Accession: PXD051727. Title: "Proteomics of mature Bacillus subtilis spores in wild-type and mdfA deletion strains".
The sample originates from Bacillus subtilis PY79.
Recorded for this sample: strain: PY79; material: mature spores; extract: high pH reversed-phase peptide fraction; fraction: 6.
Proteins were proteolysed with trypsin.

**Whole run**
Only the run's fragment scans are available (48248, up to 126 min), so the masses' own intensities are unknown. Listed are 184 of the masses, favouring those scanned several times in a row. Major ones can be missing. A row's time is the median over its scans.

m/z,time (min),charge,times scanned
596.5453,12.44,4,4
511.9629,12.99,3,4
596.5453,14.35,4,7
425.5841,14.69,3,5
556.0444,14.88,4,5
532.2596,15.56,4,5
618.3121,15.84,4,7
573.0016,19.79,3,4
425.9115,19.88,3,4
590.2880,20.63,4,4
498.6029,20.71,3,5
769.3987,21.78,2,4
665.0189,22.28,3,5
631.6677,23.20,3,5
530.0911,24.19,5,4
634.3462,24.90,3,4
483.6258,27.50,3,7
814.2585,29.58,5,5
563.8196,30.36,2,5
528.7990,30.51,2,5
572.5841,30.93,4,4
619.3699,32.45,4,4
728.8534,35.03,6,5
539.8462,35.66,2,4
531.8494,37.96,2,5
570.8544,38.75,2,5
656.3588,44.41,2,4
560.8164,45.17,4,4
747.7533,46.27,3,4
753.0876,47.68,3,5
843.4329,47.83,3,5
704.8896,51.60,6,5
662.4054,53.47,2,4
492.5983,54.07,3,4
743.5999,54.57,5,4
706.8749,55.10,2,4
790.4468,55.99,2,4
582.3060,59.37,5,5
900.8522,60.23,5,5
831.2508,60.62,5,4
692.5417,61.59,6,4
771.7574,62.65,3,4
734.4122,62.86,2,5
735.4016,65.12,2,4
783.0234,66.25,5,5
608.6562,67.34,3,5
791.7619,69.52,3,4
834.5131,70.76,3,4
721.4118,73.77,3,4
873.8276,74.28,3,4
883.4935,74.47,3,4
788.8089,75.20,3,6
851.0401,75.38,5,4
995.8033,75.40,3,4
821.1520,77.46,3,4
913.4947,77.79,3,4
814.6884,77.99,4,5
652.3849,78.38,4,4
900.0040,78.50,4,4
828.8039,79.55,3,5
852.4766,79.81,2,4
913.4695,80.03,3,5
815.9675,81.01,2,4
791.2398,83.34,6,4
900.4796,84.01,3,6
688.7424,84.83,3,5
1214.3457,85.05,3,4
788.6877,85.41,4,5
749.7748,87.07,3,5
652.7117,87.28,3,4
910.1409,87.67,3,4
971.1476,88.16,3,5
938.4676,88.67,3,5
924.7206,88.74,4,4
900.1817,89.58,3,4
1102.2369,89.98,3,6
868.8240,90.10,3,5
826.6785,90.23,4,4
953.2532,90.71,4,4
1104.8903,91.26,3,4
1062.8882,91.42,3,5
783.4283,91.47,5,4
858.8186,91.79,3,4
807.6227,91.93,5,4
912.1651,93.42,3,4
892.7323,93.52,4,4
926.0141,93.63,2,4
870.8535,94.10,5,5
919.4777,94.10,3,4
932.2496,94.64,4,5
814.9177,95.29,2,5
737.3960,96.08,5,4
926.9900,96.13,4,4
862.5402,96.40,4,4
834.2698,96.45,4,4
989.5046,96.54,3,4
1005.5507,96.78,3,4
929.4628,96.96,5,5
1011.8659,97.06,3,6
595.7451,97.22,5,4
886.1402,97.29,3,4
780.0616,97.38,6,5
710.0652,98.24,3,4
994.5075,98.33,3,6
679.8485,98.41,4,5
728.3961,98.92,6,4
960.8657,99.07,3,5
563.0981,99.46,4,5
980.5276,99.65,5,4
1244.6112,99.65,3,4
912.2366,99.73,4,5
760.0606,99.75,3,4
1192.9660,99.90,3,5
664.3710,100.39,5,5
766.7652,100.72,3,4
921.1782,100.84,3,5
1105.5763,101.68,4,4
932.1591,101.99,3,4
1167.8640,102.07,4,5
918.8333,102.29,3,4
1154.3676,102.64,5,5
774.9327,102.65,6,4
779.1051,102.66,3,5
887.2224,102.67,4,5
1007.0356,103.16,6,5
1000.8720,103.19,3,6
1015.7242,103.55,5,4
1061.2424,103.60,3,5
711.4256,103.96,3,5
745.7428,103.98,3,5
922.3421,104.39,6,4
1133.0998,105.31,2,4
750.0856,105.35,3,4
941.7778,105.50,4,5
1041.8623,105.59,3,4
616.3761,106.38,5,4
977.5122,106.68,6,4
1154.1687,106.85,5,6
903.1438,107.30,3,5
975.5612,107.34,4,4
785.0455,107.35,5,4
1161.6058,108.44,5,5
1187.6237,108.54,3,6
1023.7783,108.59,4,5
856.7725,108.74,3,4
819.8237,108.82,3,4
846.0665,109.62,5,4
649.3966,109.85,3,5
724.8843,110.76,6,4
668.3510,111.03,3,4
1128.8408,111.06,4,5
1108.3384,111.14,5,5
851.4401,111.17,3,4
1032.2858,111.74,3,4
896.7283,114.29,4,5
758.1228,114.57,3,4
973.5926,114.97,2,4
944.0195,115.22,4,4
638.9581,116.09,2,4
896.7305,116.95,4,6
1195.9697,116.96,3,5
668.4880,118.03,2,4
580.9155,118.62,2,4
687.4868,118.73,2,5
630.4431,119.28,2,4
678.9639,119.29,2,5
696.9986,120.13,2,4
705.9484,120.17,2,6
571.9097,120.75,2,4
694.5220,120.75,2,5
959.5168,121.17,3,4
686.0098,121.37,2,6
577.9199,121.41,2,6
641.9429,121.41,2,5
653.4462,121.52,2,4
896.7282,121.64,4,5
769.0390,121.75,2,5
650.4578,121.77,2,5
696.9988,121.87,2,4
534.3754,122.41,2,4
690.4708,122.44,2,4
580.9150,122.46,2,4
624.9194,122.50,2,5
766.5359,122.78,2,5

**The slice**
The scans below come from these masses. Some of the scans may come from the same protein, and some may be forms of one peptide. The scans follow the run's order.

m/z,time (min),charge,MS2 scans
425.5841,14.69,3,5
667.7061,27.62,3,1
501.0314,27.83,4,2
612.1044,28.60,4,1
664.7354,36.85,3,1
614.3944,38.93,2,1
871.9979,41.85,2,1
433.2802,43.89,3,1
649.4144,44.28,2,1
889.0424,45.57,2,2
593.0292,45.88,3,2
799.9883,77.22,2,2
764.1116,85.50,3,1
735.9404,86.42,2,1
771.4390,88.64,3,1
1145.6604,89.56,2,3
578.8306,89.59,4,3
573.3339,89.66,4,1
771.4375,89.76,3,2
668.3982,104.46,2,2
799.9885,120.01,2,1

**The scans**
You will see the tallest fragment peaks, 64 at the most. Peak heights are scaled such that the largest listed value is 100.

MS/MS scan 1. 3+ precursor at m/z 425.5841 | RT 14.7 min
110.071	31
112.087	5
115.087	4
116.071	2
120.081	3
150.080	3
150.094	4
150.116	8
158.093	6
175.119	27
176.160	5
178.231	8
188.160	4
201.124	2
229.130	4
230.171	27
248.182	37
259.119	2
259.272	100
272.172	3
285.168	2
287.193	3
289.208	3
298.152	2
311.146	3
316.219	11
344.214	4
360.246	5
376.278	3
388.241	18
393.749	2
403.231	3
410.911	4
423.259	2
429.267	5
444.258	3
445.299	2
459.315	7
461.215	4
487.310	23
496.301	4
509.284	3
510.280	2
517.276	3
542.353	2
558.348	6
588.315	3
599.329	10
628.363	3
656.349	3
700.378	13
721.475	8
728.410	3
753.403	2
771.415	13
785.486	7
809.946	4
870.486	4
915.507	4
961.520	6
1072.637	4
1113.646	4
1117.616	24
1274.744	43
Ranking:
  (tmt)-GTVATGRVER (near certain)
Protein: Elongation factor Tu (tuf, P33166)
Fragment assignments:
y(1)+ 175.119
y(3)+ 403.231
y(8)++ 444.258
b(1)+ 287.193
b(2)+ 388.241
b(3)+ 487.310
b(4)+ 558.348
y(1)-NH3+ 158.093
y(5)-NH3+ 599.329
y(6)-NH3+ 700.378
y(7)-NH3+ 771.415
y(8)-NH3+ 870.486
a(2)+ 360.246
a(3)+ 459.315
prec+ 1274.744
Imm-R-NH3 112.087
cleaved tag 230.171

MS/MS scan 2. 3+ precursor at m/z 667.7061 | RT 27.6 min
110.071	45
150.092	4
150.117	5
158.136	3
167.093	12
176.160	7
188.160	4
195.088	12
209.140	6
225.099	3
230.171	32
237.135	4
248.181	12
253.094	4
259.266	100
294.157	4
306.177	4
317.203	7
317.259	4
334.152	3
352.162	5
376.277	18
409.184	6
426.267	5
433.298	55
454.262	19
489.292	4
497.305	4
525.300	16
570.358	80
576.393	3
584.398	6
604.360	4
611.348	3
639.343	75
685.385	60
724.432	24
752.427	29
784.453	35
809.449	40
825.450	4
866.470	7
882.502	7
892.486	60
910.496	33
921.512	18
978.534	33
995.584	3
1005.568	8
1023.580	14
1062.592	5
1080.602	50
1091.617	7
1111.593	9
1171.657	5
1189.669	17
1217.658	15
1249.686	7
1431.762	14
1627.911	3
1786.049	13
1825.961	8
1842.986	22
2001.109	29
Ranking:
  (tmt)-SHANIGTIGHVDHGK(tmt) (near certain)
Protein: Elongation factor Tu (tuf, P33166)
Fragment assignments:
y(1)+ 376.277
y(2)+ 433.298
y(3)+ 570.358
y(4)+ 685.385
y(5)+ 784.453
y(6)+ 921.512
y(7)+ 978.534
y(8)+ 1091.617
y(10)+ 1249.686
b(1)+ 317.203
b(2)+ 454.262
b(3)+ 525.300
b(4)+ 639.343
b(5)+ 752.427
b(6)+ 809.449
b(7)+ 910.496
b(8)+ 1023.580
b(9)+ 1080.602
b(10)+ 1217.658
b(12)+ 1431.762
b(7)-H2O+ 892.486
b(8)-H2O+ 1005.568
b(9)-H2O+ 1062.592
a(2)+ 426.267
a(3)+ 497.305
a(4)+ 611.348
a(5)+ 724.432
a(7)+ 882.502
a(8)+ 995.584
a(10)+ 1189.669
prec+ 2001.109
internal-GH-CO 167.093
internal-GH 195.088
internal-HV-CO 209.140
internal-DH-CO 225.099
internal-HV 237.135
internal-DH 253.094
internal-GHV 294.157
internal-HVD 352.162
internal-GHVD 409.184
Imm-H 110.071
cleaved tag 230.171

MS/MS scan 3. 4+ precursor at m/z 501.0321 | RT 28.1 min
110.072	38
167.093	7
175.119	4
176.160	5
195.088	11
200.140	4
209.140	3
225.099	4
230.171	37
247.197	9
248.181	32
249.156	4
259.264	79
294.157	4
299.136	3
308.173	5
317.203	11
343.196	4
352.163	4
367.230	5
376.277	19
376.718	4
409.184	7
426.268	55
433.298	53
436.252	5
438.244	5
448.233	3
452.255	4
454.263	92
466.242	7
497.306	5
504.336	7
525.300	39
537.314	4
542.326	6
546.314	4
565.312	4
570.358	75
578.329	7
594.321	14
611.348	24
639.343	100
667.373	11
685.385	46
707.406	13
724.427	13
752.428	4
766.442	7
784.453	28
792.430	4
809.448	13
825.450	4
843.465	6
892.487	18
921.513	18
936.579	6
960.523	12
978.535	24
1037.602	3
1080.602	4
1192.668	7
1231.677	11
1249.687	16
Same neutral mass as scan 2, at another charge and at about the same time. Recurring here: scan 2's y(1)+, y(2)+, y(3)+, y(4)+, y(5)+, y(6)+, y(7)+ and y(10)+.
Ranking:
  (tmt)-SHANIGTIGHVDHGK(tmt) (near certain)
Protein: Elongation factor Tu (tuf, P33166)
Fragment assignments:
y(1)+ 376.277
y(2)+ 433.298
y(3)+ 570.358
y(4)+ 685.385
y(4)++ 343.196
y(5)+ 784.453
y(6)+ 921.513
y(7)+ 978.535
y(8)++ 546.314
y(9)+ 1192.668
y(10)+ 1249.687
b(1)+ 317.203
b(2)+ 454.263
b(3)+ 525.300
b(4)+ 639.343
b(5)+ 752.428
b(5)++ 376.718
b(6)+ 809.448
b(9)+ 1080.602
y(4)-H2O+ 667.373
y(5)-H2O+ 766.442
y(6)-H2O++ 452.255
y(7)-H2O+ 960.523
y(10)-H2O+ 1231.677
b(2)-H2O+ 436.252
b(6)-NH3+ 792.430
b(7)-H2O+ 892.487
a(2)+ 426.268
a(3)+ 497.306
a(4)+ 611.348
a(5)+ 724.427
internal-GH-CO 167.093
internal-GH 195.088
internal-GHV 294.157
internal-IGH 308.173
internal-HVD 352.163
internal-GHVD 409.184
Imm-H 110.072
cleaved tag 230.171

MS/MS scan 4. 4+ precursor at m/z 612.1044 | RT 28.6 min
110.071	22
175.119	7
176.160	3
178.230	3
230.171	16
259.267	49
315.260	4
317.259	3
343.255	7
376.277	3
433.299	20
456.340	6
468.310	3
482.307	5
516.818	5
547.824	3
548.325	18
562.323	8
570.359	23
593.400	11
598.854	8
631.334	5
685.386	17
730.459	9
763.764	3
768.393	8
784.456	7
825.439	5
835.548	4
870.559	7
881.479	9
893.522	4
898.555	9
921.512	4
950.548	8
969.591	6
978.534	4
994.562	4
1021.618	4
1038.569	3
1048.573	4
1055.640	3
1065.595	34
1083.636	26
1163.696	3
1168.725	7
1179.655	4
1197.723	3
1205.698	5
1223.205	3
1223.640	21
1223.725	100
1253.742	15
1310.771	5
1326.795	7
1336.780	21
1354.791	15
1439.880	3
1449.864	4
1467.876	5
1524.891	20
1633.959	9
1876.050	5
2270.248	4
Against scan 3, the neutral mass is about 444.29 Da heavier. Recurring here: scan 3's y(1)+, y(2)+, y(3)+, y(4)+, y(5)+, y(6)+ and y(7)+. Moved by the same mass: that scan's b(2)+ to 898.555 (b(4)+ here), b(3)+ to 969.591 (b(5)+ here), b(4)+ to 1083.636 (b(6)+ here), b(6)+ to 1253.742 (b(8)+ here), b(9)+ to 1524.891 (b(11)+ here).
Ranking:
  (tmt)-SK(tmt)SHANIGTIGHVDHGK(tmt) (near certain)
Protein: Elongation factor Tu (tuf, P33166)
Fragment assignments:
y(1)+ 376.277
y(2)+ 433.299
y(3)+ 570.359
y(4)+ 685.386
y(5)+ 784.456
y(6)+ 921.512
y(7)+ 978.534
b(4)+ 898.555
b(5)+ 969.591
b(6)+ 1083.636
b(8)+ 1253.742
b(9)+ 1354.791
b(10)+ 1467.876
b(11)+ 1524.891
b(14)+ 1876.050
b(9)-H2O+ 1336.780
b(10)-H2O+ 1449.864
a(4)+ 870.559
a(6)+ 1055.640
a(9)+ 1326.795
a(10)+ 1439.880
prec++ 1223.205
Imm-H 110.071
cleaved tag 230.171
Likely interfering peptide: (tmt)-LLHHYGVR (2+), giving y(1)+ 175.119, b(2)+ 456.340, b(3)+ 593.400, y(5)+ 631.334, b(4)+ 730.459, y(6)+ 768.393, y(7)+ 881.479, b(5)+ 893.522, b(6)+ 950.548

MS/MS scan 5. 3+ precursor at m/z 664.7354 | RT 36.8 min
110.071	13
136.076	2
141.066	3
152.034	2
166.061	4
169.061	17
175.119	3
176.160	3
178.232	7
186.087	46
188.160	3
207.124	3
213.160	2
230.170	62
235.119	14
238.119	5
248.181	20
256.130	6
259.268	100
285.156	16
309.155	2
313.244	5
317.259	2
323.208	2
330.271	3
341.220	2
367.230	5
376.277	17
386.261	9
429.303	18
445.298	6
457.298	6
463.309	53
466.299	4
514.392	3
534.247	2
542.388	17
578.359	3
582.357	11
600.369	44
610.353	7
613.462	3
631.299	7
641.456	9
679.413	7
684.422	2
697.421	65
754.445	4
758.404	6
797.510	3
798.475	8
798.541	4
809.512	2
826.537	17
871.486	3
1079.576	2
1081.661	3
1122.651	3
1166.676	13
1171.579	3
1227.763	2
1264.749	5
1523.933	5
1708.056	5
Ranking:
  GQVLAK(tmt)PGTITPHSK(tmt) (near certain)
Protein: Elongation factor Tu (tuf, P33166)
Fragment assignments:
y(1)+ 376.277
y(2)+ 463.309
y(3)+ 600.369
y(4)+ 697.421
y(5)+ 798.475
y(9)+ 1166.676
y(10)+ 1523.933
y(12)+ 1708.056
b(2)+ 186.087
b(3)+ 285.156
b(6)+ 826.537
b(9)+ 1081.661
y(2)-H2O+ 445.298
y(3)-H2O+ 582.357
y(4)-H2O+ 679.413
b(2)-NH3+ 169.061
b(6)-NH3+ 809.512
a(6)+ 798.541
internal-PH-CO 207.124
internal-VL 213.160
internal-PH 235.119
internal-PGT-H2O 238.119
internal-PGT 256.130
internal-QVL 341.220
internal-AK(tmt) 429.303
internal-LAK(tmt) 542.388
internal-VLAK(tmt) 641.456
Imm-H 110.071
cleaved tag 230.170

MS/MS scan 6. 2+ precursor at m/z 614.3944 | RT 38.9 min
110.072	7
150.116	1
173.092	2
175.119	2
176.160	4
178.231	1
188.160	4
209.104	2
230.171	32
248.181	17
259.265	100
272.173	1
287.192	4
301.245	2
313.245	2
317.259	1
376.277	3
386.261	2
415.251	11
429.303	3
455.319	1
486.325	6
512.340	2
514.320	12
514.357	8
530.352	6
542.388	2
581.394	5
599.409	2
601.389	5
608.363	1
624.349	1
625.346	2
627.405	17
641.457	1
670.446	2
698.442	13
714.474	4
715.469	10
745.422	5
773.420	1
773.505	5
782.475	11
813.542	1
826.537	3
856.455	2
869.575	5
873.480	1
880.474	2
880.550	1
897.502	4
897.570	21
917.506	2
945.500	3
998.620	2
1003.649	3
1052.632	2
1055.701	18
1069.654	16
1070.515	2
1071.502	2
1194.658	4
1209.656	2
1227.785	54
Ranking:
  (tmt)-GQVLAK(tmt)PG (near certain)
Protein: Elongation factor Tu (tuf, P33166)
Fragment assignments:
y(2)+ 173.092
y(3)+ 530.352
y(4)+ 601.389
y(5)+ 714.474
y(6)+ 813.542
b(1)+ 287.192
b(2)+ 415.251
b(3)+ 514.320
b(4)+ 627.405
b(5)+ 698.442
b(6)+ 1055.701
y(3)-H2O+ 512.340
a(3)+ 486.325
a(4)+ 599.409
a(5)+ 670.446
prec+ 1227.785
internal-LAK(tmt) 542.388
internal-VLAK(tmt) 641.457
cleaved tag 230.171

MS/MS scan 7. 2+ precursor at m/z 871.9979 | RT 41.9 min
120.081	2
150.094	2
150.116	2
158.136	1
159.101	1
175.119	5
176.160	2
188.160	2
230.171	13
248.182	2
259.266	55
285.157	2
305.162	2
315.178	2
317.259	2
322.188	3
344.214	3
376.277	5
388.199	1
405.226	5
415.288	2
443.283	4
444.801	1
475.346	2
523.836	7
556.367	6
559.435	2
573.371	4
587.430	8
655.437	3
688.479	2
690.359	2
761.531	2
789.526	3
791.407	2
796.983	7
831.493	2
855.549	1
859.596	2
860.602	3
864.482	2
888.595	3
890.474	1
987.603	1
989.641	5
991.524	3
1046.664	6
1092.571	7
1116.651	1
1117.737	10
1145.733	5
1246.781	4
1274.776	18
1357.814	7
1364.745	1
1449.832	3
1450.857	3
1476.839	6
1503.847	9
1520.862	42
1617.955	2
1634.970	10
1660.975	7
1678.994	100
Ranking:
  (tmt)-K(tmt)TTVTGVEM(ox)FR (near certain)
Protein: Elongation factor Tu (tuf, P33166)
Fragment assignments:
y(1)+ 175.119
y(2)+ 322.188
b(1)+ 587.430
b(2)+ 688.479
b(3)+ 789.526
b(4)+ 888.595
b(5)+ 989.641
b(6)+ 1046.664
b(6)++ 523.836
b(7)+ 1145.733
b(7)++ 573.371
b(8)+ 1274.776
y(2)-NH3+ 305.162
y(3)-CH4SO+ 405.226
y(6)-CH4SO+ 690.359
y(7)-CH4SO+ 791.407
y(8)-CH4SO+ 890.474
y(9)-CH4SO+ 991.524
y(10)-CH4SO+ 1092.571
b(9)-CH4SO+ 1357.814
a(1)+ 559.435
a(3)+ 761.531
a(4)+ 860.602
a(7)+ 1117.737
a(8)+ 1246.781
Imm-F 120.081
cleaved tag 230.171

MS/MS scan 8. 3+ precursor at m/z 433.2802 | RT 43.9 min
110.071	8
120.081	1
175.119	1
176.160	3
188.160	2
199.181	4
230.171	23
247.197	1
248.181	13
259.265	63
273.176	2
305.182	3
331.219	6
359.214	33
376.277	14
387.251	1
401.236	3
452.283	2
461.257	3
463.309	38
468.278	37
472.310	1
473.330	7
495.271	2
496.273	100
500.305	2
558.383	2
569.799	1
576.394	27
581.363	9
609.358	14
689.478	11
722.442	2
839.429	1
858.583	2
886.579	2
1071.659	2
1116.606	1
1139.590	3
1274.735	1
Ranking:
  (tmt)-EHILLSK(tmt) (near certain)
Protein: Elongation factor Tu (tuf, P33166)
Fragment assignments:
y(1)+ 376.277
y(2)+ 463.309
y(3)+ 576.394
y(4)+ 689.478
b(1)+ 359.214
b(2)+ 496.273
b(3)+ 609.358
b(3)++ 305.182
b(4)+ 722.442
y(3)-H2O+ 558.383
a(1)+ 331.219
a(2)+ 468.278
a(3)+ 581.363
Imm-H 110.071
cleaved tag 230.171

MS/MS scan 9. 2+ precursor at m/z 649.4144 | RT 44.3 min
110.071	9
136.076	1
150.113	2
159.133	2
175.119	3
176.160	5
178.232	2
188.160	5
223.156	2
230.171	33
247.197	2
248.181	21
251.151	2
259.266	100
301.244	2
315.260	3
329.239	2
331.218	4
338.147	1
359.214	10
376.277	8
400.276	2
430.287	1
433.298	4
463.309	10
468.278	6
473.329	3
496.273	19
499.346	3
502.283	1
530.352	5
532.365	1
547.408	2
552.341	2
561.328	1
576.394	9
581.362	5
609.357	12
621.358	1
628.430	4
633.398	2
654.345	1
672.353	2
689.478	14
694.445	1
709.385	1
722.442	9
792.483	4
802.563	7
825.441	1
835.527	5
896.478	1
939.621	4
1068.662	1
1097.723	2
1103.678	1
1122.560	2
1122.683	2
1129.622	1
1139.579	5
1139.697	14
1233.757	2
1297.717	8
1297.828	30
The same neutral mass as scan 8, at another charge and at about the same time. Shared peaks include scan 8's b(1)+, b(2)+, b(3)+, b(4)+, y(1)+, y(2)+, y(3)+ and y(4)+.
Ranking:
  (tmt)-EHILLSK(tmt) (near certain)
Protein: Elongation factor Tu (tuf, P33166)
Fragment assignments:
y(1)+ 376.277
y(2)+ 463.309
y(3)+ 576.394
y(4)+ 689.478
y(5)+ 802.563
y(6)+ 939.621
b(1)+ 359.214
b(2)+ 496.273
b(3)+ 609.357
b(4)+ 722.442
b(5)+ 835.527
a(1)+ 331.218
a(2)+ 468.278
a(3)+ 581.362
a(4)+ 694.445
prec+ 1297.828
Imm-H 110.071
cleaved tag 230.171

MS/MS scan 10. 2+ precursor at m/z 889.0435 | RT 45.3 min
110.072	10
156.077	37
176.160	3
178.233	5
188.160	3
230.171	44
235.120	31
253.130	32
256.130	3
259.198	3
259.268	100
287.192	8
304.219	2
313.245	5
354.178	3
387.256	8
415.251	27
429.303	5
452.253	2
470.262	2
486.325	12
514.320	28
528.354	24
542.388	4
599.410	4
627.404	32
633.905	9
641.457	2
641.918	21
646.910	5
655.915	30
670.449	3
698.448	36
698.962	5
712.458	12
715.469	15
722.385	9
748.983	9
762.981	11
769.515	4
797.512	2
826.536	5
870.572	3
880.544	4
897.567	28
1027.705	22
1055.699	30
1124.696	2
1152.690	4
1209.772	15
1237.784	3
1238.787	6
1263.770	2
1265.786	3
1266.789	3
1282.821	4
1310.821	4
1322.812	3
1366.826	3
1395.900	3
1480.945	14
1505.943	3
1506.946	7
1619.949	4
Compared with scan 6, the neutral mass is about 549.30 Da heavier. Shared peaks include that scan's b(1)+, b(2)+, b(3)+, b(4)+, b(5)+ and b(6)+. Moved by the same mass: scan 6's y(2)+ to 722.385 (y(7)+ here), y(5)+ to 1263.770 (y(10)+ here).
Ranking:
  (tmt)-GQVLAK(tmt)PGTITPH (near certain)
Protein: Elongation factor Tu (tuf, P33166)
Fragment assignments:
y(1)+ 156.077
y(2)+ 253.130
y(3)+ 354.178
y(7)+ 722.385
y(10)+ 1263.770
b(1)+ 287.192
b(2)+ 415.251
b(3)+ 514.320
b(4)+ 627.404
b(5)+ 698.448
b(6)+ 1055.699
b(6)++ 528.354
b(8)+ 1209.772
b(9)+ 1310.821
b(9)++ 655.915
b(10)++ 712.458
b(11)++ 762.981
y(2)-H2O+ 235.120
b(9)-H2O++ 646.910
b(11)-H2O+ 1506.946
a(1)+ 259.198
a(2)+ 387.256
a(3)+ 486.325
a(4)+ 599.410
a(5)+ 670.449
a(6)+ 1027.705
a(9)+ 1282.821
internal-PGT 256.130
internal-AK(tmt) 429.303
internal-PGTIT 470.262
internal-LAK(tmt) 542.388
internal-VLAK(tmt) 641.457
Imm-H 110.072
cleaved tag 230.171

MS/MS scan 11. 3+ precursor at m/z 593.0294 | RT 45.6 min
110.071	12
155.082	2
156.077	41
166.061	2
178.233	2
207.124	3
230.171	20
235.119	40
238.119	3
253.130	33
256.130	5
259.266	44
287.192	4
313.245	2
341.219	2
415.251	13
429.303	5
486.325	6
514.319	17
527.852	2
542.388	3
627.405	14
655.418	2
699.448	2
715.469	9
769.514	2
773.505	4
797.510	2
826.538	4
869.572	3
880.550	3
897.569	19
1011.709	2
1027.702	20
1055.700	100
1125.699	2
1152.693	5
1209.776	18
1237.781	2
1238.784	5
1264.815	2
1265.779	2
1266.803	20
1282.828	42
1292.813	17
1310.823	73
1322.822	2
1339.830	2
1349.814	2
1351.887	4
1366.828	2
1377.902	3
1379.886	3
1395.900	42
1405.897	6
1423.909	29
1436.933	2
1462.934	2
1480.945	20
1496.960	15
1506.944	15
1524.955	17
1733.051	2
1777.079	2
The same neutral mass as scan 10, in a different charge state and at about the same time. Recurring here: scan 10's b(2)+, b(3)+, b(4)+, b(6)+, b(8)+, b(9)+, y(1)+ and y(2)+.
Ranking:
  (tmt)-GQVLAK(tmt)PGTITPH (near certain)
Protein: Elongation factor Tu (tuf, P33166)
Fragment assignments:
y(1)+ 156.077
y(2)+ 253.130
b(1)+ 287.192
b(2)+ 415.251
b(3)+ 514.319
b(4)+ 627.405
b(6)+ 1055.700
b(8)+ 1209.776
b(9)+ 1310.823
b(10)+ 1423.909
b(11)+ 1524.955
y(2)-H2O+ 235.119
b(9)-H2O+ 1292.813
b(10)-H2O+ 1405.897
b(11)-H2O+ 1506.944
a(3)+ 486.325
a(6)+ 1027.702
a(9)+ 1282.828
a(11)+ 1496.960
prec+ 1777.079
internal-PG 155.082
internal-PGT-H2O 238.119
internal-PGT 256.130
internal-QVL 341.219
internal-AK(tmt) 429.303
internal-LAK(tmt) 542.388
Imm-H 110.071
cleaved tag 230.171

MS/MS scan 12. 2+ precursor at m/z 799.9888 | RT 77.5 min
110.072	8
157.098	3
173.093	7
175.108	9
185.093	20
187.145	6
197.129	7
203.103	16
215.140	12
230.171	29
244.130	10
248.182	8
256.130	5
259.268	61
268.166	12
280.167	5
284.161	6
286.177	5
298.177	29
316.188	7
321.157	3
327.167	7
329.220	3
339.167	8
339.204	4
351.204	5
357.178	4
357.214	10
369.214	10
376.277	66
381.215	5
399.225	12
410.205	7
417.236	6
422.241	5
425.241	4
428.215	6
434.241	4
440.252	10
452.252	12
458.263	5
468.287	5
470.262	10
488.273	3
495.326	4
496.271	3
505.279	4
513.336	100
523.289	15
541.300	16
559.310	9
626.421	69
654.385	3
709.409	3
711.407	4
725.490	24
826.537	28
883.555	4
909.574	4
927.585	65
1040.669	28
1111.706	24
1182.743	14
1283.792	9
Ranking:
  TTLTAAITTVLHK(tmt) (near certain)
Protein: Elongation factor Tu (tuf, P33166)
Fragment assignments:
y(1)+ 376.277
y(2)+ 513.336
y(3)+ 626.421
y(4)+ 725.490
y(5)+ 826.537
y(6)+ 927.585
y(7)+ 1040.669
y(8)+ 1111.706
y(9)+ 1182.743
y(10)+ 1283.792
b(2)+ 203.103
b(3)+ 316.188
b(4)+ 417.236
b(5)+ 488.273
b(6)+ 559.310
y(2)-H2O+ 495.326
y(6)-H2O+ 909.574
b(2)-H2O+ 185.093
b(3)-H2O+ 298.177
b(4)-H2O+ 399.225
b(5)-H2O+ 470.262
b(6)-H2O+ 541.300
b(7)-H2O+ 654.385
a(2)+ 175.108
internal-TA 173.093
internal-TL-CO 187.145
internal-TL-H2O 197.129
internal-TL 215.140
internal-TAA 244.130
internal-LTA-H2O 268.166
internal-LTA 286.177
internal-LTAA 357.214
Imm-H 110.072
cleaved tag 230.171

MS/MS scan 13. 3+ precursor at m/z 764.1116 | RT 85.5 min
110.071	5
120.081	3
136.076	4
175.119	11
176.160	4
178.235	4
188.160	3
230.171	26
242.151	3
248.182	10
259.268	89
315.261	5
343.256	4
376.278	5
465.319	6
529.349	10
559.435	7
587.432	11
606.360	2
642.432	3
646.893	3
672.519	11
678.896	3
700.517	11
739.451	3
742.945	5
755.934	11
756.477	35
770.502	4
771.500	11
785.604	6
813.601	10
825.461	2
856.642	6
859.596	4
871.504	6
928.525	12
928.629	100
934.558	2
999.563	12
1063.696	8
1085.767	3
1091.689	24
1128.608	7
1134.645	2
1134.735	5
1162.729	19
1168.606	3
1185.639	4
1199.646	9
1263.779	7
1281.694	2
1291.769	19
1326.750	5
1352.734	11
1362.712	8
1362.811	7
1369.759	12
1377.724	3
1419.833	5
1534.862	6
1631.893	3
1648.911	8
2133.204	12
Ranking:
  (tmt)-K(tmt)LLDYAEAGDNIGALLR (near certain)
Protein: Elongation factor Tu (tuf, P33166)
Fragment assignments:
y(1)+ 175.119
y(5)+ 529.349
y(6)+ 642.432
y(7)+ 756.477
y(8)+ 871.504
y(9)+ 928.525
y(10)+ 999.563
y(11)+ 1128.608
y(12)+ 1199.646
y(13)+ 1362.712
b(1)+ 587.432
b(2)+ 700.517
b(3)+ 813.601
b(4)+ 928.629
b(5)+ 1091.689
b(6)+ 1162.729
b(7)+ 1291.769
b(8)+ 1362.811
b(9)+ 1419.833
b(10)+ 1534.862
b(11)+ 1648.911
y(7)-NH3+ 739.451
a(1)+ 559.435
a(2)+ 672.519
a(3)+ 785.604
a(5)+ 1063.696
a(6)+ 1134.735
a(7)+ 1263.779
internal-IGA 242.151
Imm-Y 136.076
cleaved tag 230.171

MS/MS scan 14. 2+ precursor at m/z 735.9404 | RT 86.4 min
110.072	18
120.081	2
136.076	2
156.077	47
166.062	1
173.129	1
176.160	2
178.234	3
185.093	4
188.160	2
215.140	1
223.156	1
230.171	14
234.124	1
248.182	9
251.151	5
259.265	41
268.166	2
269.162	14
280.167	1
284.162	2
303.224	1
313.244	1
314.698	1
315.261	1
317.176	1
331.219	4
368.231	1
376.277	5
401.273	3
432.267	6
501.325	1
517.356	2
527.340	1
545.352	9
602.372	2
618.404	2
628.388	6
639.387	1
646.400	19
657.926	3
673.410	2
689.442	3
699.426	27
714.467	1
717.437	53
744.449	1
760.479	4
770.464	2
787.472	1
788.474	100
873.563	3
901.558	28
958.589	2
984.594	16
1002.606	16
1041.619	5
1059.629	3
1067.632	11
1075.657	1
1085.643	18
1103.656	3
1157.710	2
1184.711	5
Ranking:
  (tmt)-TTLTAAITTVLH (near certain)
Protein: Elongation factor Tu (tuf, P33166)
Fragment assignments:
y(1)+ 156.077
y(2)+ 269.162
y(3)+ 368.231
b(1)+ 331.219
b(2)+ 432.267
b(3)+ 545.352
b(4)+ 646.400
b(5)+ 717.437
b(6)+ 788.474
b(7)+ 901.558
b(8)+ 1002.606
b(9)+ 1103.656
y(2)-H2O+ 251.151
b(3)-H2O+ 527.340
b(4)-H2O+ 628.388
b(5)-H2O+ 699.426
b(6)-H2O+ 770.464
b(8)-H2O+ 984.594
b(9)-H2O+ 1085.643
b(10)-H2O+ 1184.711
a(1)+ 303.224
a(3)+ 517.356
a(4)+ 618.404
a(5)+ 689.442
a(6)+ 760.479
a(7)+ 873.563
a(9)+ 1075.657
internal-TL 215.140
Imm-H 110.072
cleaved tag 230.171

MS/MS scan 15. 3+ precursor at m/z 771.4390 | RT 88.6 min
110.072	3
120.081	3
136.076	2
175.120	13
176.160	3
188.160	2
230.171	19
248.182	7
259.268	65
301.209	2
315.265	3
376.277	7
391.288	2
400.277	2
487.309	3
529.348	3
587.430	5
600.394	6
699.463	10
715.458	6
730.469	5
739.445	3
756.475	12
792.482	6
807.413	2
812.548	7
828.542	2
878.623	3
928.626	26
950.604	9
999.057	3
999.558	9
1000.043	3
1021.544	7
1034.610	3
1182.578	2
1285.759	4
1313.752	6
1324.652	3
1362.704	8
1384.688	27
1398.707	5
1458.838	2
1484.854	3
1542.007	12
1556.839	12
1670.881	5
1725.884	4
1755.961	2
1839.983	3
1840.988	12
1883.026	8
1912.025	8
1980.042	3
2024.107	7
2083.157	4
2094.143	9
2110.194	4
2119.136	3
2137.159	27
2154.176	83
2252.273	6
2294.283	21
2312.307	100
Against scan 13, the neutral mass is about 21.98 Da heavier. Shared peaks include that scan's b(1)+, y(1)+, y(5)+, y(7)+, y(10)+ and y(13)+. Moved by the same mass: scan 13's b(4)+ to 950.604, b(7)+ to 1313.752, b(10)+ to 1556.839, b(11)+ to 1670.881.
Ranking:
  (tmt)-K(tmt)LLDYAEAGDNIGALLR, carrying a sodium ion in place of a proton (+21.982 Da) at an undetermined site (very likely)
Protein: Elongation factor Tu (tuf, P33166)
Fragment assignments:
y(1)+ 175.120
y(5)+ 529.348
y(7)+ 756.475
y(10)+ 999.558
y(13)+ 1362.704
y(16)+ 1725.884
b(1)+ 587.430
b(4)+ 950.604
b(7)+ 1313.752
b(10)+ 1556.839
b(11)+ 1670.881
b(13)+ 1840.988
b(14)+ 1912.025
y(7)-NH3+ 739.445
a(7)+ 1285.759
prec+ 2312.307
Imm-Y 136.076
cleaved tag 230.171

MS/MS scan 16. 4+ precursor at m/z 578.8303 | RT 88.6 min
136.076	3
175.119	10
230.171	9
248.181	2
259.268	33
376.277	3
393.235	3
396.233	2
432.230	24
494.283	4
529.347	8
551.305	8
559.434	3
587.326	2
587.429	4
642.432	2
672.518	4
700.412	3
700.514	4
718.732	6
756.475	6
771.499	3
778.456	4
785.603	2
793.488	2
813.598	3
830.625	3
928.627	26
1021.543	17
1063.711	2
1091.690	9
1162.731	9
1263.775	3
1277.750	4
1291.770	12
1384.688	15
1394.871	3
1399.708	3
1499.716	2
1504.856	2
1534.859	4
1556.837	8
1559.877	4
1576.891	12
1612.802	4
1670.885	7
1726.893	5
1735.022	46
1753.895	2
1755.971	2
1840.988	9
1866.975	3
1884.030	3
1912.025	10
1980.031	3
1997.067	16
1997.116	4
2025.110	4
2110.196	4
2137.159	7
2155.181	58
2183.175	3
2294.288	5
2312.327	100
The same neutral mass as scan 15, in a different charge state and at about the same time. A modification may sit on another residue here, which would move the fragments between the two sites. The peaks in common include that scan's b(1)+, b(10)+, b(11)+, b(13)+, b(14)+, y(1)+, y(5)+ and y(7)+.
Ranking:
  (tmt)-K(tmt)LLDYAEAGDNIGALLR plus a sodium ion in place of a proton (+21.982 Da), site not determined (very likely)
Protein: Elongation factor Tu (tuf, P33166)
Fragment assignments:
y(1)+ 175.119
y(5)+ 529.347
y(6)+ 642.432
y(7)+ 756.475
y(10)+ 1021.543
y(13)+ 1384.688
y(14)+ 1499.716
y(15)+ 1612.802
b(1)+ 587.429
b(2)+ 700.514
b(3)+ 813.598
b(4)+ 928.627
b(5)+ 1091.690
b(6)+ 1162.731
b(7)+ 1291.770
b(10)+ 1556.837
b(11)+ 1670.885
b(13)+ 1840.988
b(14)+ 1912.025
b(15)+ 2025.110
a(1)+ 559.434
a(2)+ 672.518
a(3)+ 785.603
a(7)+ 1263.775
a(14)+ 1884.030
a(15)+ 1997.116
Imm-Y 136.076
cleaved tag 230.171

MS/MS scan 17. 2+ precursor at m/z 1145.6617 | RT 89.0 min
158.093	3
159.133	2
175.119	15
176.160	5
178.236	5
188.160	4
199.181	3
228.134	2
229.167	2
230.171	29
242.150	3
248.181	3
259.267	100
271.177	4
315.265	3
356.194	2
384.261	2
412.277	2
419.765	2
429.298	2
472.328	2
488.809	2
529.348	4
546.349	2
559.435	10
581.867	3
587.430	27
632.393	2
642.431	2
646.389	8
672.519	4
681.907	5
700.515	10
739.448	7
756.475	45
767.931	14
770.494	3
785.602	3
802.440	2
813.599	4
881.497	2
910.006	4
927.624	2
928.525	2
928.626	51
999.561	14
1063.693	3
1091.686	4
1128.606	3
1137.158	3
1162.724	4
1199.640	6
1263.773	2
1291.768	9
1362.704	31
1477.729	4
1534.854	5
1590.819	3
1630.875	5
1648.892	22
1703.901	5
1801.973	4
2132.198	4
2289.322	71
The same neutral mass as scan 13, in a different charge state, but 4 min later. The peaks in common include that scan's y(5)+, y(6)+, y(7)+, y(9)+, y(10)+, y(11)+, y(12)+ and y(13)+.
Ranking:
  (tmt)-K(tmt)LLDYAEAGDNIGALLR (near certain)
Protein: Elongation factor Tu (tuf, P33166)
Fragment assignments:
y(1)+ 175.119
y(4)+ 472.328
y(5)+ 529.348
y(6)+ 642.431
y(7)+ 756.475
y(9)+ 928.525
y(10)+ 999.561
y(11)+ 1128.606
y(12)+ 1199.640
y(13)+ 1362.704
y(14)+ 1477.729
y(15)+ 1590.819
y(16)+ 1703.901
b(1)+ 587.430
b(2)+ 700.515
b(3)+ 813.599
b(4)+ 928.626
b(5)+ 1091.686
b(6)+ 1162.724
b(7)+ 1291.768
b(8)++ 681.907
b(10)+ 1534.854
b(10)++ 767.931
b(11)+ 1648.892
b(12)++ 881.497
b(13)++ 910.006
y(1)-NH3+ 158.093
y(2)-NH3+ 271.177
y(3)-NH3+ 384.261
y(7)-NH3+ 739.448
b(11)-H2O+ 1630.875
b(13)-NH3+ 1801.973
a(1)+ 559.435
a(2)+ 672.519
a(3)+ 785.602
a(5)+ 1063.693
a(7)+ 1263.773
prec-NH3++ 1137.158
internal-NI 228.134
internal-IGA 242.150
internal-NIGA 356.194
cleaved tag 230.171

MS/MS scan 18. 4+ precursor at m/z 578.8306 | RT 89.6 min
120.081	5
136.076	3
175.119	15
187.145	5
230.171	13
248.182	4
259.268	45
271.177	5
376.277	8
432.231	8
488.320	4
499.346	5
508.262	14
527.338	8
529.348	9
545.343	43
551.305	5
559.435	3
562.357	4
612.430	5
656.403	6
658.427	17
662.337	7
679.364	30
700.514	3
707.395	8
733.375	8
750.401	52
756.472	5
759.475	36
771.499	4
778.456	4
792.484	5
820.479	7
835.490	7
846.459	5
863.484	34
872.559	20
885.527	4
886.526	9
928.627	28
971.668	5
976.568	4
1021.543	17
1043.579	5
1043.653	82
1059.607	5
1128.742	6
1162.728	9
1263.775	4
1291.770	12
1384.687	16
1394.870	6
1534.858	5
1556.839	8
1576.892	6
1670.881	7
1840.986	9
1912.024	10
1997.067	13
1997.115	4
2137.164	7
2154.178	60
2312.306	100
Same precursor as scan 16. Recurring here: scan 16's b(11)+, b(13)+, b(14)+, y(1)+, y(5)+, y(7)+, y(10)+ and y(13)+.
Ranking:
  (tmt)-K(tmt)LLDYAEAGDNIGALLR plus a sodium ion in place of a proton (+21.982 Da), site not determined (very likely)
Protein: Elongation factor Tu (tuf, P33166)
Fragment assignments:
y(1)+ 175.119
y(5)+ 529.348
y(7)+ 756.472
y(10)+ 1021.543
y(13)+ 1384.687
b(2)+ 700.514
b(4)+ 928.627
b(6)+ 1162.728
b(7)+ 1291.770
b(10)+ 1556.839
b(11)+ 1670.881
b(13)+ 1840.986
b(14)+ 1912.024
y(2)-NH3+ 271.177
a(1)+ 559.435
a(7)+ 1263.775
prec+ 2312.306
Imm-Y 136.076
cleaved tag 230.171

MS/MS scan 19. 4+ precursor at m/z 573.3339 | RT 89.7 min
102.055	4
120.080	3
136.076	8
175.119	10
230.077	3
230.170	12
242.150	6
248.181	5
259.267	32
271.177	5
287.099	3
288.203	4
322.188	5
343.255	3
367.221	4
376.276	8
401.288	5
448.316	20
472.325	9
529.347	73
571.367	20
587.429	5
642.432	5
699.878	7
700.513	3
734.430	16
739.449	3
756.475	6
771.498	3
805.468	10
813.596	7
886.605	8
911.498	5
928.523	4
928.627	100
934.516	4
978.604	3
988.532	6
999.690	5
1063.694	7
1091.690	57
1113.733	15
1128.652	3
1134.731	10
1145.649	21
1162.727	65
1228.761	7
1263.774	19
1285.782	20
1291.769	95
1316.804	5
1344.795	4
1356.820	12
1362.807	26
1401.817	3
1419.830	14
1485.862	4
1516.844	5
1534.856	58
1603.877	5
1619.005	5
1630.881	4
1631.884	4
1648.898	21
The same neutral mass as scan 17, in a different charge state. The peaks in common include that scan's b(10)+, b(11)+, y(1)+, y(4)+, y(5)+, y(6)+, y(7)+ and y(9)+.
Ranking:
  (tmt)-K(tmt)LLDYAEAGDNIGALLR (near certain)
Protein: Elongation factor Tu (tuf, P33166)
Fragment assignments:
y(1)+ 175.119
y(2)+ 288.203
y(3)+ 401.288
y(4)+ 472.325
y(5)+ 529.347
y(6)+ 642.432
y(7)+ 756.475
y(9)+ 928.523
b(1)+ 587.429
b(2)+ 700.513
b(3)+ 813.596
b(4)+ 928.627
b(5)+ 1091.690
b(6)+ 1162.727
b(7)+ 1291.769
b(8)+ 1362.807
b(9)+ 1419.830
b(10)+ 1534.856
b(11)+ 1648.898
y(2)-NH3+ 271.177
y(7)-NH3+ 739.449
y(9)-NH3+ 911.498
b(8)-H2O+ 1344.795
b(9)-H2O+ 1401.817
b(10)-H2O+ 1516.844
b(11)-H2O+ 1630.881
b(11)-NH3+ 1631.884
a(5)+ 1063.694
a(6)+ 1134.731
a(7)+ 1263.774
internal-DN 230.077
internal-IGA 242.150
internal-GDN 287.099
Imm-E 102.055
Imm-Y 136.076
cleaved tag 230.170

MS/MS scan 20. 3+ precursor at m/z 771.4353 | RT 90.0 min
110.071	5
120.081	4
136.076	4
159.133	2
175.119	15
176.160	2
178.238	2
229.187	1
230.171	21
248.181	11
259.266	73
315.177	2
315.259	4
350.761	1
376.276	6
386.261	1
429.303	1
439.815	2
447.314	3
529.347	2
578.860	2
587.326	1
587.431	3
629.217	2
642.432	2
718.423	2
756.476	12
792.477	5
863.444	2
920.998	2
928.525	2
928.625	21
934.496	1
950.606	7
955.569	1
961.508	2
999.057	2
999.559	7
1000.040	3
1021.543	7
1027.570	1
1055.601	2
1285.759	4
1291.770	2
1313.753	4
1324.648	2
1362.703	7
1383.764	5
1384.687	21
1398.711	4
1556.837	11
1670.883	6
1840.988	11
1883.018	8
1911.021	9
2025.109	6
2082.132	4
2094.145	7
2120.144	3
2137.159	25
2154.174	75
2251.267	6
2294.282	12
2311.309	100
The same neutral mass as scan 16, at another charge. Shared peaks include that scan's b(13)+, b(15)+, y(1)+, y(5)+, y(6)+, y(7)+, y(10)+ and y(13)+.
Ranking:
  (tmt)-K(tmt)LLDYAEAGDNIGALLR and a sodium ion in place of a proton (+21.982 Da), position not fixed by the fragments (very likely)
Protein: Elongation factor Tu (tuf, P33166)
Fragment assignments:
y(1)+ 175.119
y(5)+ 529.347
y(6)+ 642.432
y(7)+ 756.476
y(10)+ 1021.543
y(13)+ 1384.687
y(16)++ 863.444
b(1)+ 587.431
b(2)++ 350.761
b(4)+ 928.625
b(7)+ 1291.770
b(10)+ 1556.837
b(11)+ 1670.883
b(13)+ 1840.988
b(13)++ 920.998
b(15)+ 2025.109
Imm-Y 136.076
cleaved tag 230.171

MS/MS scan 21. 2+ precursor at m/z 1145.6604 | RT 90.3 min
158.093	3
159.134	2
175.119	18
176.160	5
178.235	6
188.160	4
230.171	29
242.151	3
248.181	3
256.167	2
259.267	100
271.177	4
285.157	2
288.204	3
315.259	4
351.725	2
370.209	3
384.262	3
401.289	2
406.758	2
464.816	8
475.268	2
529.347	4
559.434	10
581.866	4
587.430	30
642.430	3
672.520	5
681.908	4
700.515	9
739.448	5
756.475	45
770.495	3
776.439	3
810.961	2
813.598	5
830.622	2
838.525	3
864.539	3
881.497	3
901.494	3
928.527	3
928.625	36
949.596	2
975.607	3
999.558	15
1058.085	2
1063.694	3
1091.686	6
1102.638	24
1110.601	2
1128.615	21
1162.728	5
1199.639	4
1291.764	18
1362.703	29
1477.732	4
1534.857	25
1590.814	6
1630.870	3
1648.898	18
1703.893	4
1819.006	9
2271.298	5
The same neutral mass as scan 19, in a different charge state. Shared peaks include scan 19's b(11)+, y(1)+, y(2)+, y(3)+, y(5)+, y(6)+, y(7)+ and y(9)+.
Ranking:
  (tmt)-K(tmt)LLDYAEAGDNIGALLR (near certain)
Protein: Elongation factor Tu (tuf, P33166)
Fragment assignments:
y(1)+ 175.119
y(2)+ 288.204
y(3)+ 401.289
y(5)+ 529.347
y(6)+ 642.430
y(7)+ 756.475
y(9)+ 928.527
y(10)+ 999.558
y(12)+ 1199.639
y(13)+ 1362.703
y(14)+ 1477.732
y(15)+ 1590.814
y(16)+ 1703.893
b(1)+ 587.430
b(2)+ 700.515
b(3)+ 813.598
b(4)+ 928.625
b(5)+ 1091.686
b(6)+ 1162.728
b(7)+ 1291.764
b(8)++ 681.908
b(10)+ 1534.857
b(11)+ 1648.898
b(12)++ 881.497
b(13)+ 1819.006
y(1)-NH3+ 158.093
y(2)-NH3+ 271.177
y(3)-NH3+ 384.262
y(7)-NH3+ 739.448
y(11)-H2O+ 1110.601
b(13)-NH3++ 901.494
a(1)+ 559.434
a(2)+ 672.520
a(5)+ 1063.694
internal-IGA 242.151
internal-NIG 285.157
cleaved tag 230.171

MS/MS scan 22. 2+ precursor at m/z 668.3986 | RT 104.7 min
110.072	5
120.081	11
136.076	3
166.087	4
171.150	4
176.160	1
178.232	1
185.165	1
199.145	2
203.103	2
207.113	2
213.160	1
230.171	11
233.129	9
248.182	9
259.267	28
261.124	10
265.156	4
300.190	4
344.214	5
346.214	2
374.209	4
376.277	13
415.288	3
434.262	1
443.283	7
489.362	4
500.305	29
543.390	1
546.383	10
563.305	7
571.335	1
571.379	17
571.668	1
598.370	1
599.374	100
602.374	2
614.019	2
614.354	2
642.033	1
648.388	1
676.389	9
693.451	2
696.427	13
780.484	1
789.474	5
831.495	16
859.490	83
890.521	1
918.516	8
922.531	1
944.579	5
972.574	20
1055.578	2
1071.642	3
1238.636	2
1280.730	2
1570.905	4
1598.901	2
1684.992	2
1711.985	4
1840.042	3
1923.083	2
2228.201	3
Ranking:
  (tmt)-NVGVPYIVVF (near certain)
Protein: Elongation factor Tu (tuf, P33166)
Fragment assignments:
y(1)+ 166.087
y(2)+ 265.156
b(1)+ 344.214
b(2)+ 443.283
b(3)+ 500.305
b(4)+ 599.374
b(5)+ 696.427
b(6)+ 859.490
b(7)+ 972.574
b(8)+ 1071.642
y(3)-H2O+ 346.214
a(2)+ 415.288
a(4)+ 571.379
a(6)+ 831.495
a(7)+ 944.579
internal-VV-CO 171.150
internal-IV-CO 185.165
internal-VV 199.145
internal-IV 213.160
internal-PY-CO 233.129
internal-PY 261.124
internal-PYI 374.209
Imm-F 120.081
Imm-Y 136.076
cleaved tag 230.171

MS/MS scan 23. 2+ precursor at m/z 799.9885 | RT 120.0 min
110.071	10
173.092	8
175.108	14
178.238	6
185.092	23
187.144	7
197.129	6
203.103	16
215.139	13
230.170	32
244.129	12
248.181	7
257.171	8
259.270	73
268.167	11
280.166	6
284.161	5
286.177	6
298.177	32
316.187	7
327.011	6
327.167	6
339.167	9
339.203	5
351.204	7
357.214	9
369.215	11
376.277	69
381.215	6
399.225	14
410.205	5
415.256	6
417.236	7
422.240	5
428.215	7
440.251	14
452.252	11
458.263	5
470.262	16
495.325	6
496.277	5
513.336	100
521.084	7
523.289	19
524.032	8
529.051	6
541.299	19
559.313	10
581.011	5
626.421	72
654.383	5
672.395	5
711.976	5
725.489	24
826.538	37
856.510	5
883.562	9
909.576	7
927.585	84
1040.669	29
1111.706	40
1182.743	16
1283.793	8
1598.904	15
Same precursor as scan 12, but 43 min later. The peaks in common include that scan's y(3)+, y(4)+, y(5)+, y(6)+, y(7)+, y(8)+, y(9)+ and y(10)+.
Ranking:
  TTLTAAITTVLHK(tmt) (near certain)
Protein: Elongation factor Tu (tuf, P33166)
Fragment assignments:
y(1)+ 376.277
y(2)+ 513.336
y(3)+ 626.421
y(4)+ 725.489
y(5)+ 826.538
y(6)+ 927.585
y(7)+ 1040.669
y(8)+ 1111.706
y(9)+ 1182.743
y(10)+ 1283.793
b(2)+ 203.103
b(3)+ 316.187
b(4)+ 417.236
b(6)+ 559.313
b(7)+ 672.395
y(2)-H2O+ 495.325
y(6)-H2O+ 909.576
b(2)-H2O+ 185.092
b(3)-H2O+ 298.177
b(4)-H2O+ 399.225
b(5)-H2O+ 470.262
b(6)-H2O+ 541.299
b(7)-H2O+ 654.383
a(2)+ 175.108
internal-TA 173.092
internal-TL-CO 187.144
internal-TL-H2O 197.129
internal-TL 215.139
internal-TAA 244.129
internal-LTA-H2O 268.167
internal-LTA 286.177
internal-LTAA 357.214
internal-ITTV 415.256
Imm-H 110.071
cleaved tag 230.170

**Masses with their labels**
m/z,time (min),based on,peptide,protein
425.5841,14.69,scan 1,(tmt)-GTVATGRVER,tuf
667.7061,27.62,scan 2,(tmt)-SHANIGTIGHVDHGK(tmt),tuf
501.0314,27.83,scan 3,(tmt)-SHANIGTIGHVDHGK(tmt),tuf
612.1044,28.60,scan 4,(tmt)-SK(tmt)SHANIGTIGHVDHGK(tmt),tuf
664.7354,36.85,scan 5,GQVLAK(tmt)PGTITPHSK(tmt),tuf
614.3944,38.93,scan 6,(tmt)-GQVLAK(tmt)PG,tuf
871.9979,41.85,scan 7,(tmt)-K(tmt)TTVTGVEM(ox)FR,tuf
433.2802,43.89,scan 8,(tmt)-EHILLSK(tmt),tuf
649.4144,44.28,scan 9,(tmt)-EHILLSK(tmt),tuf
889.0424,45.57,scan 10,(tmt)-GQVLAK(tmt)PGTITPH,tuf
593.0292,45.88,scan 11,(tmt)-GQVLAK(tmt)PGTITPH,tuf
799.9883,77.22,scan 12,TTLTAAITTVLHK(tmt),tuf
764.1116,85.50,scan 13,(tmt)-K(tmt)LLDYAEAGDNIGALLR,tuf
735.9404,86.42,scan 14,(tmt)-TTLTAAITTVLH,tuf
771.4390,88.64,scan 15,(tmt)-K(tmt)LLDYAEAGDNIGALLR with a sodium ion in place of a proton (+21.982 Da) (unlocalised),tuf
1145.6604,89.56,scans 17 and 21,(tmt)-K(tmt)LLDYAEAGDNIGALLR,tuf
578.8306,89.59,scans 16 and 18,(tmt)-K(tmt)LLDYAEAGDNIGALLR + a sodium ion in place of a proton (+21.982 Da) (site open),tuf
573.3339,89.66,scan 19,(tmt)-K(tmt)LLDYAEAGDNIGALLR,tuf
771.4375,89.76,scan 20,"(tmt)-K(tmt)LLDYAEAGDNIGALLR plus a sodium ion in place of a proton (+21.982 Da), site not determined",tuf
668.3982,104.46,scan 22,(tmt)-NVGVPYIVVF,tuf
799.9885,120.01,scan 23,TTLTAAITTVLHK(tmt),tuf

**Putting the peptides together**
- Scans 1, 2, 3, 4, 5, 6, 7, 8, 9, 10, 11, 12, 13, 14, 15, 16, 17, 18, 19, 20, 21, 22 and 23: 12 peptides of Elongation factor Tu (tuf, P33166). These scans cover residues 9-38, 119-135, 226-235, 255-282 and 292-306 of its 396 residues.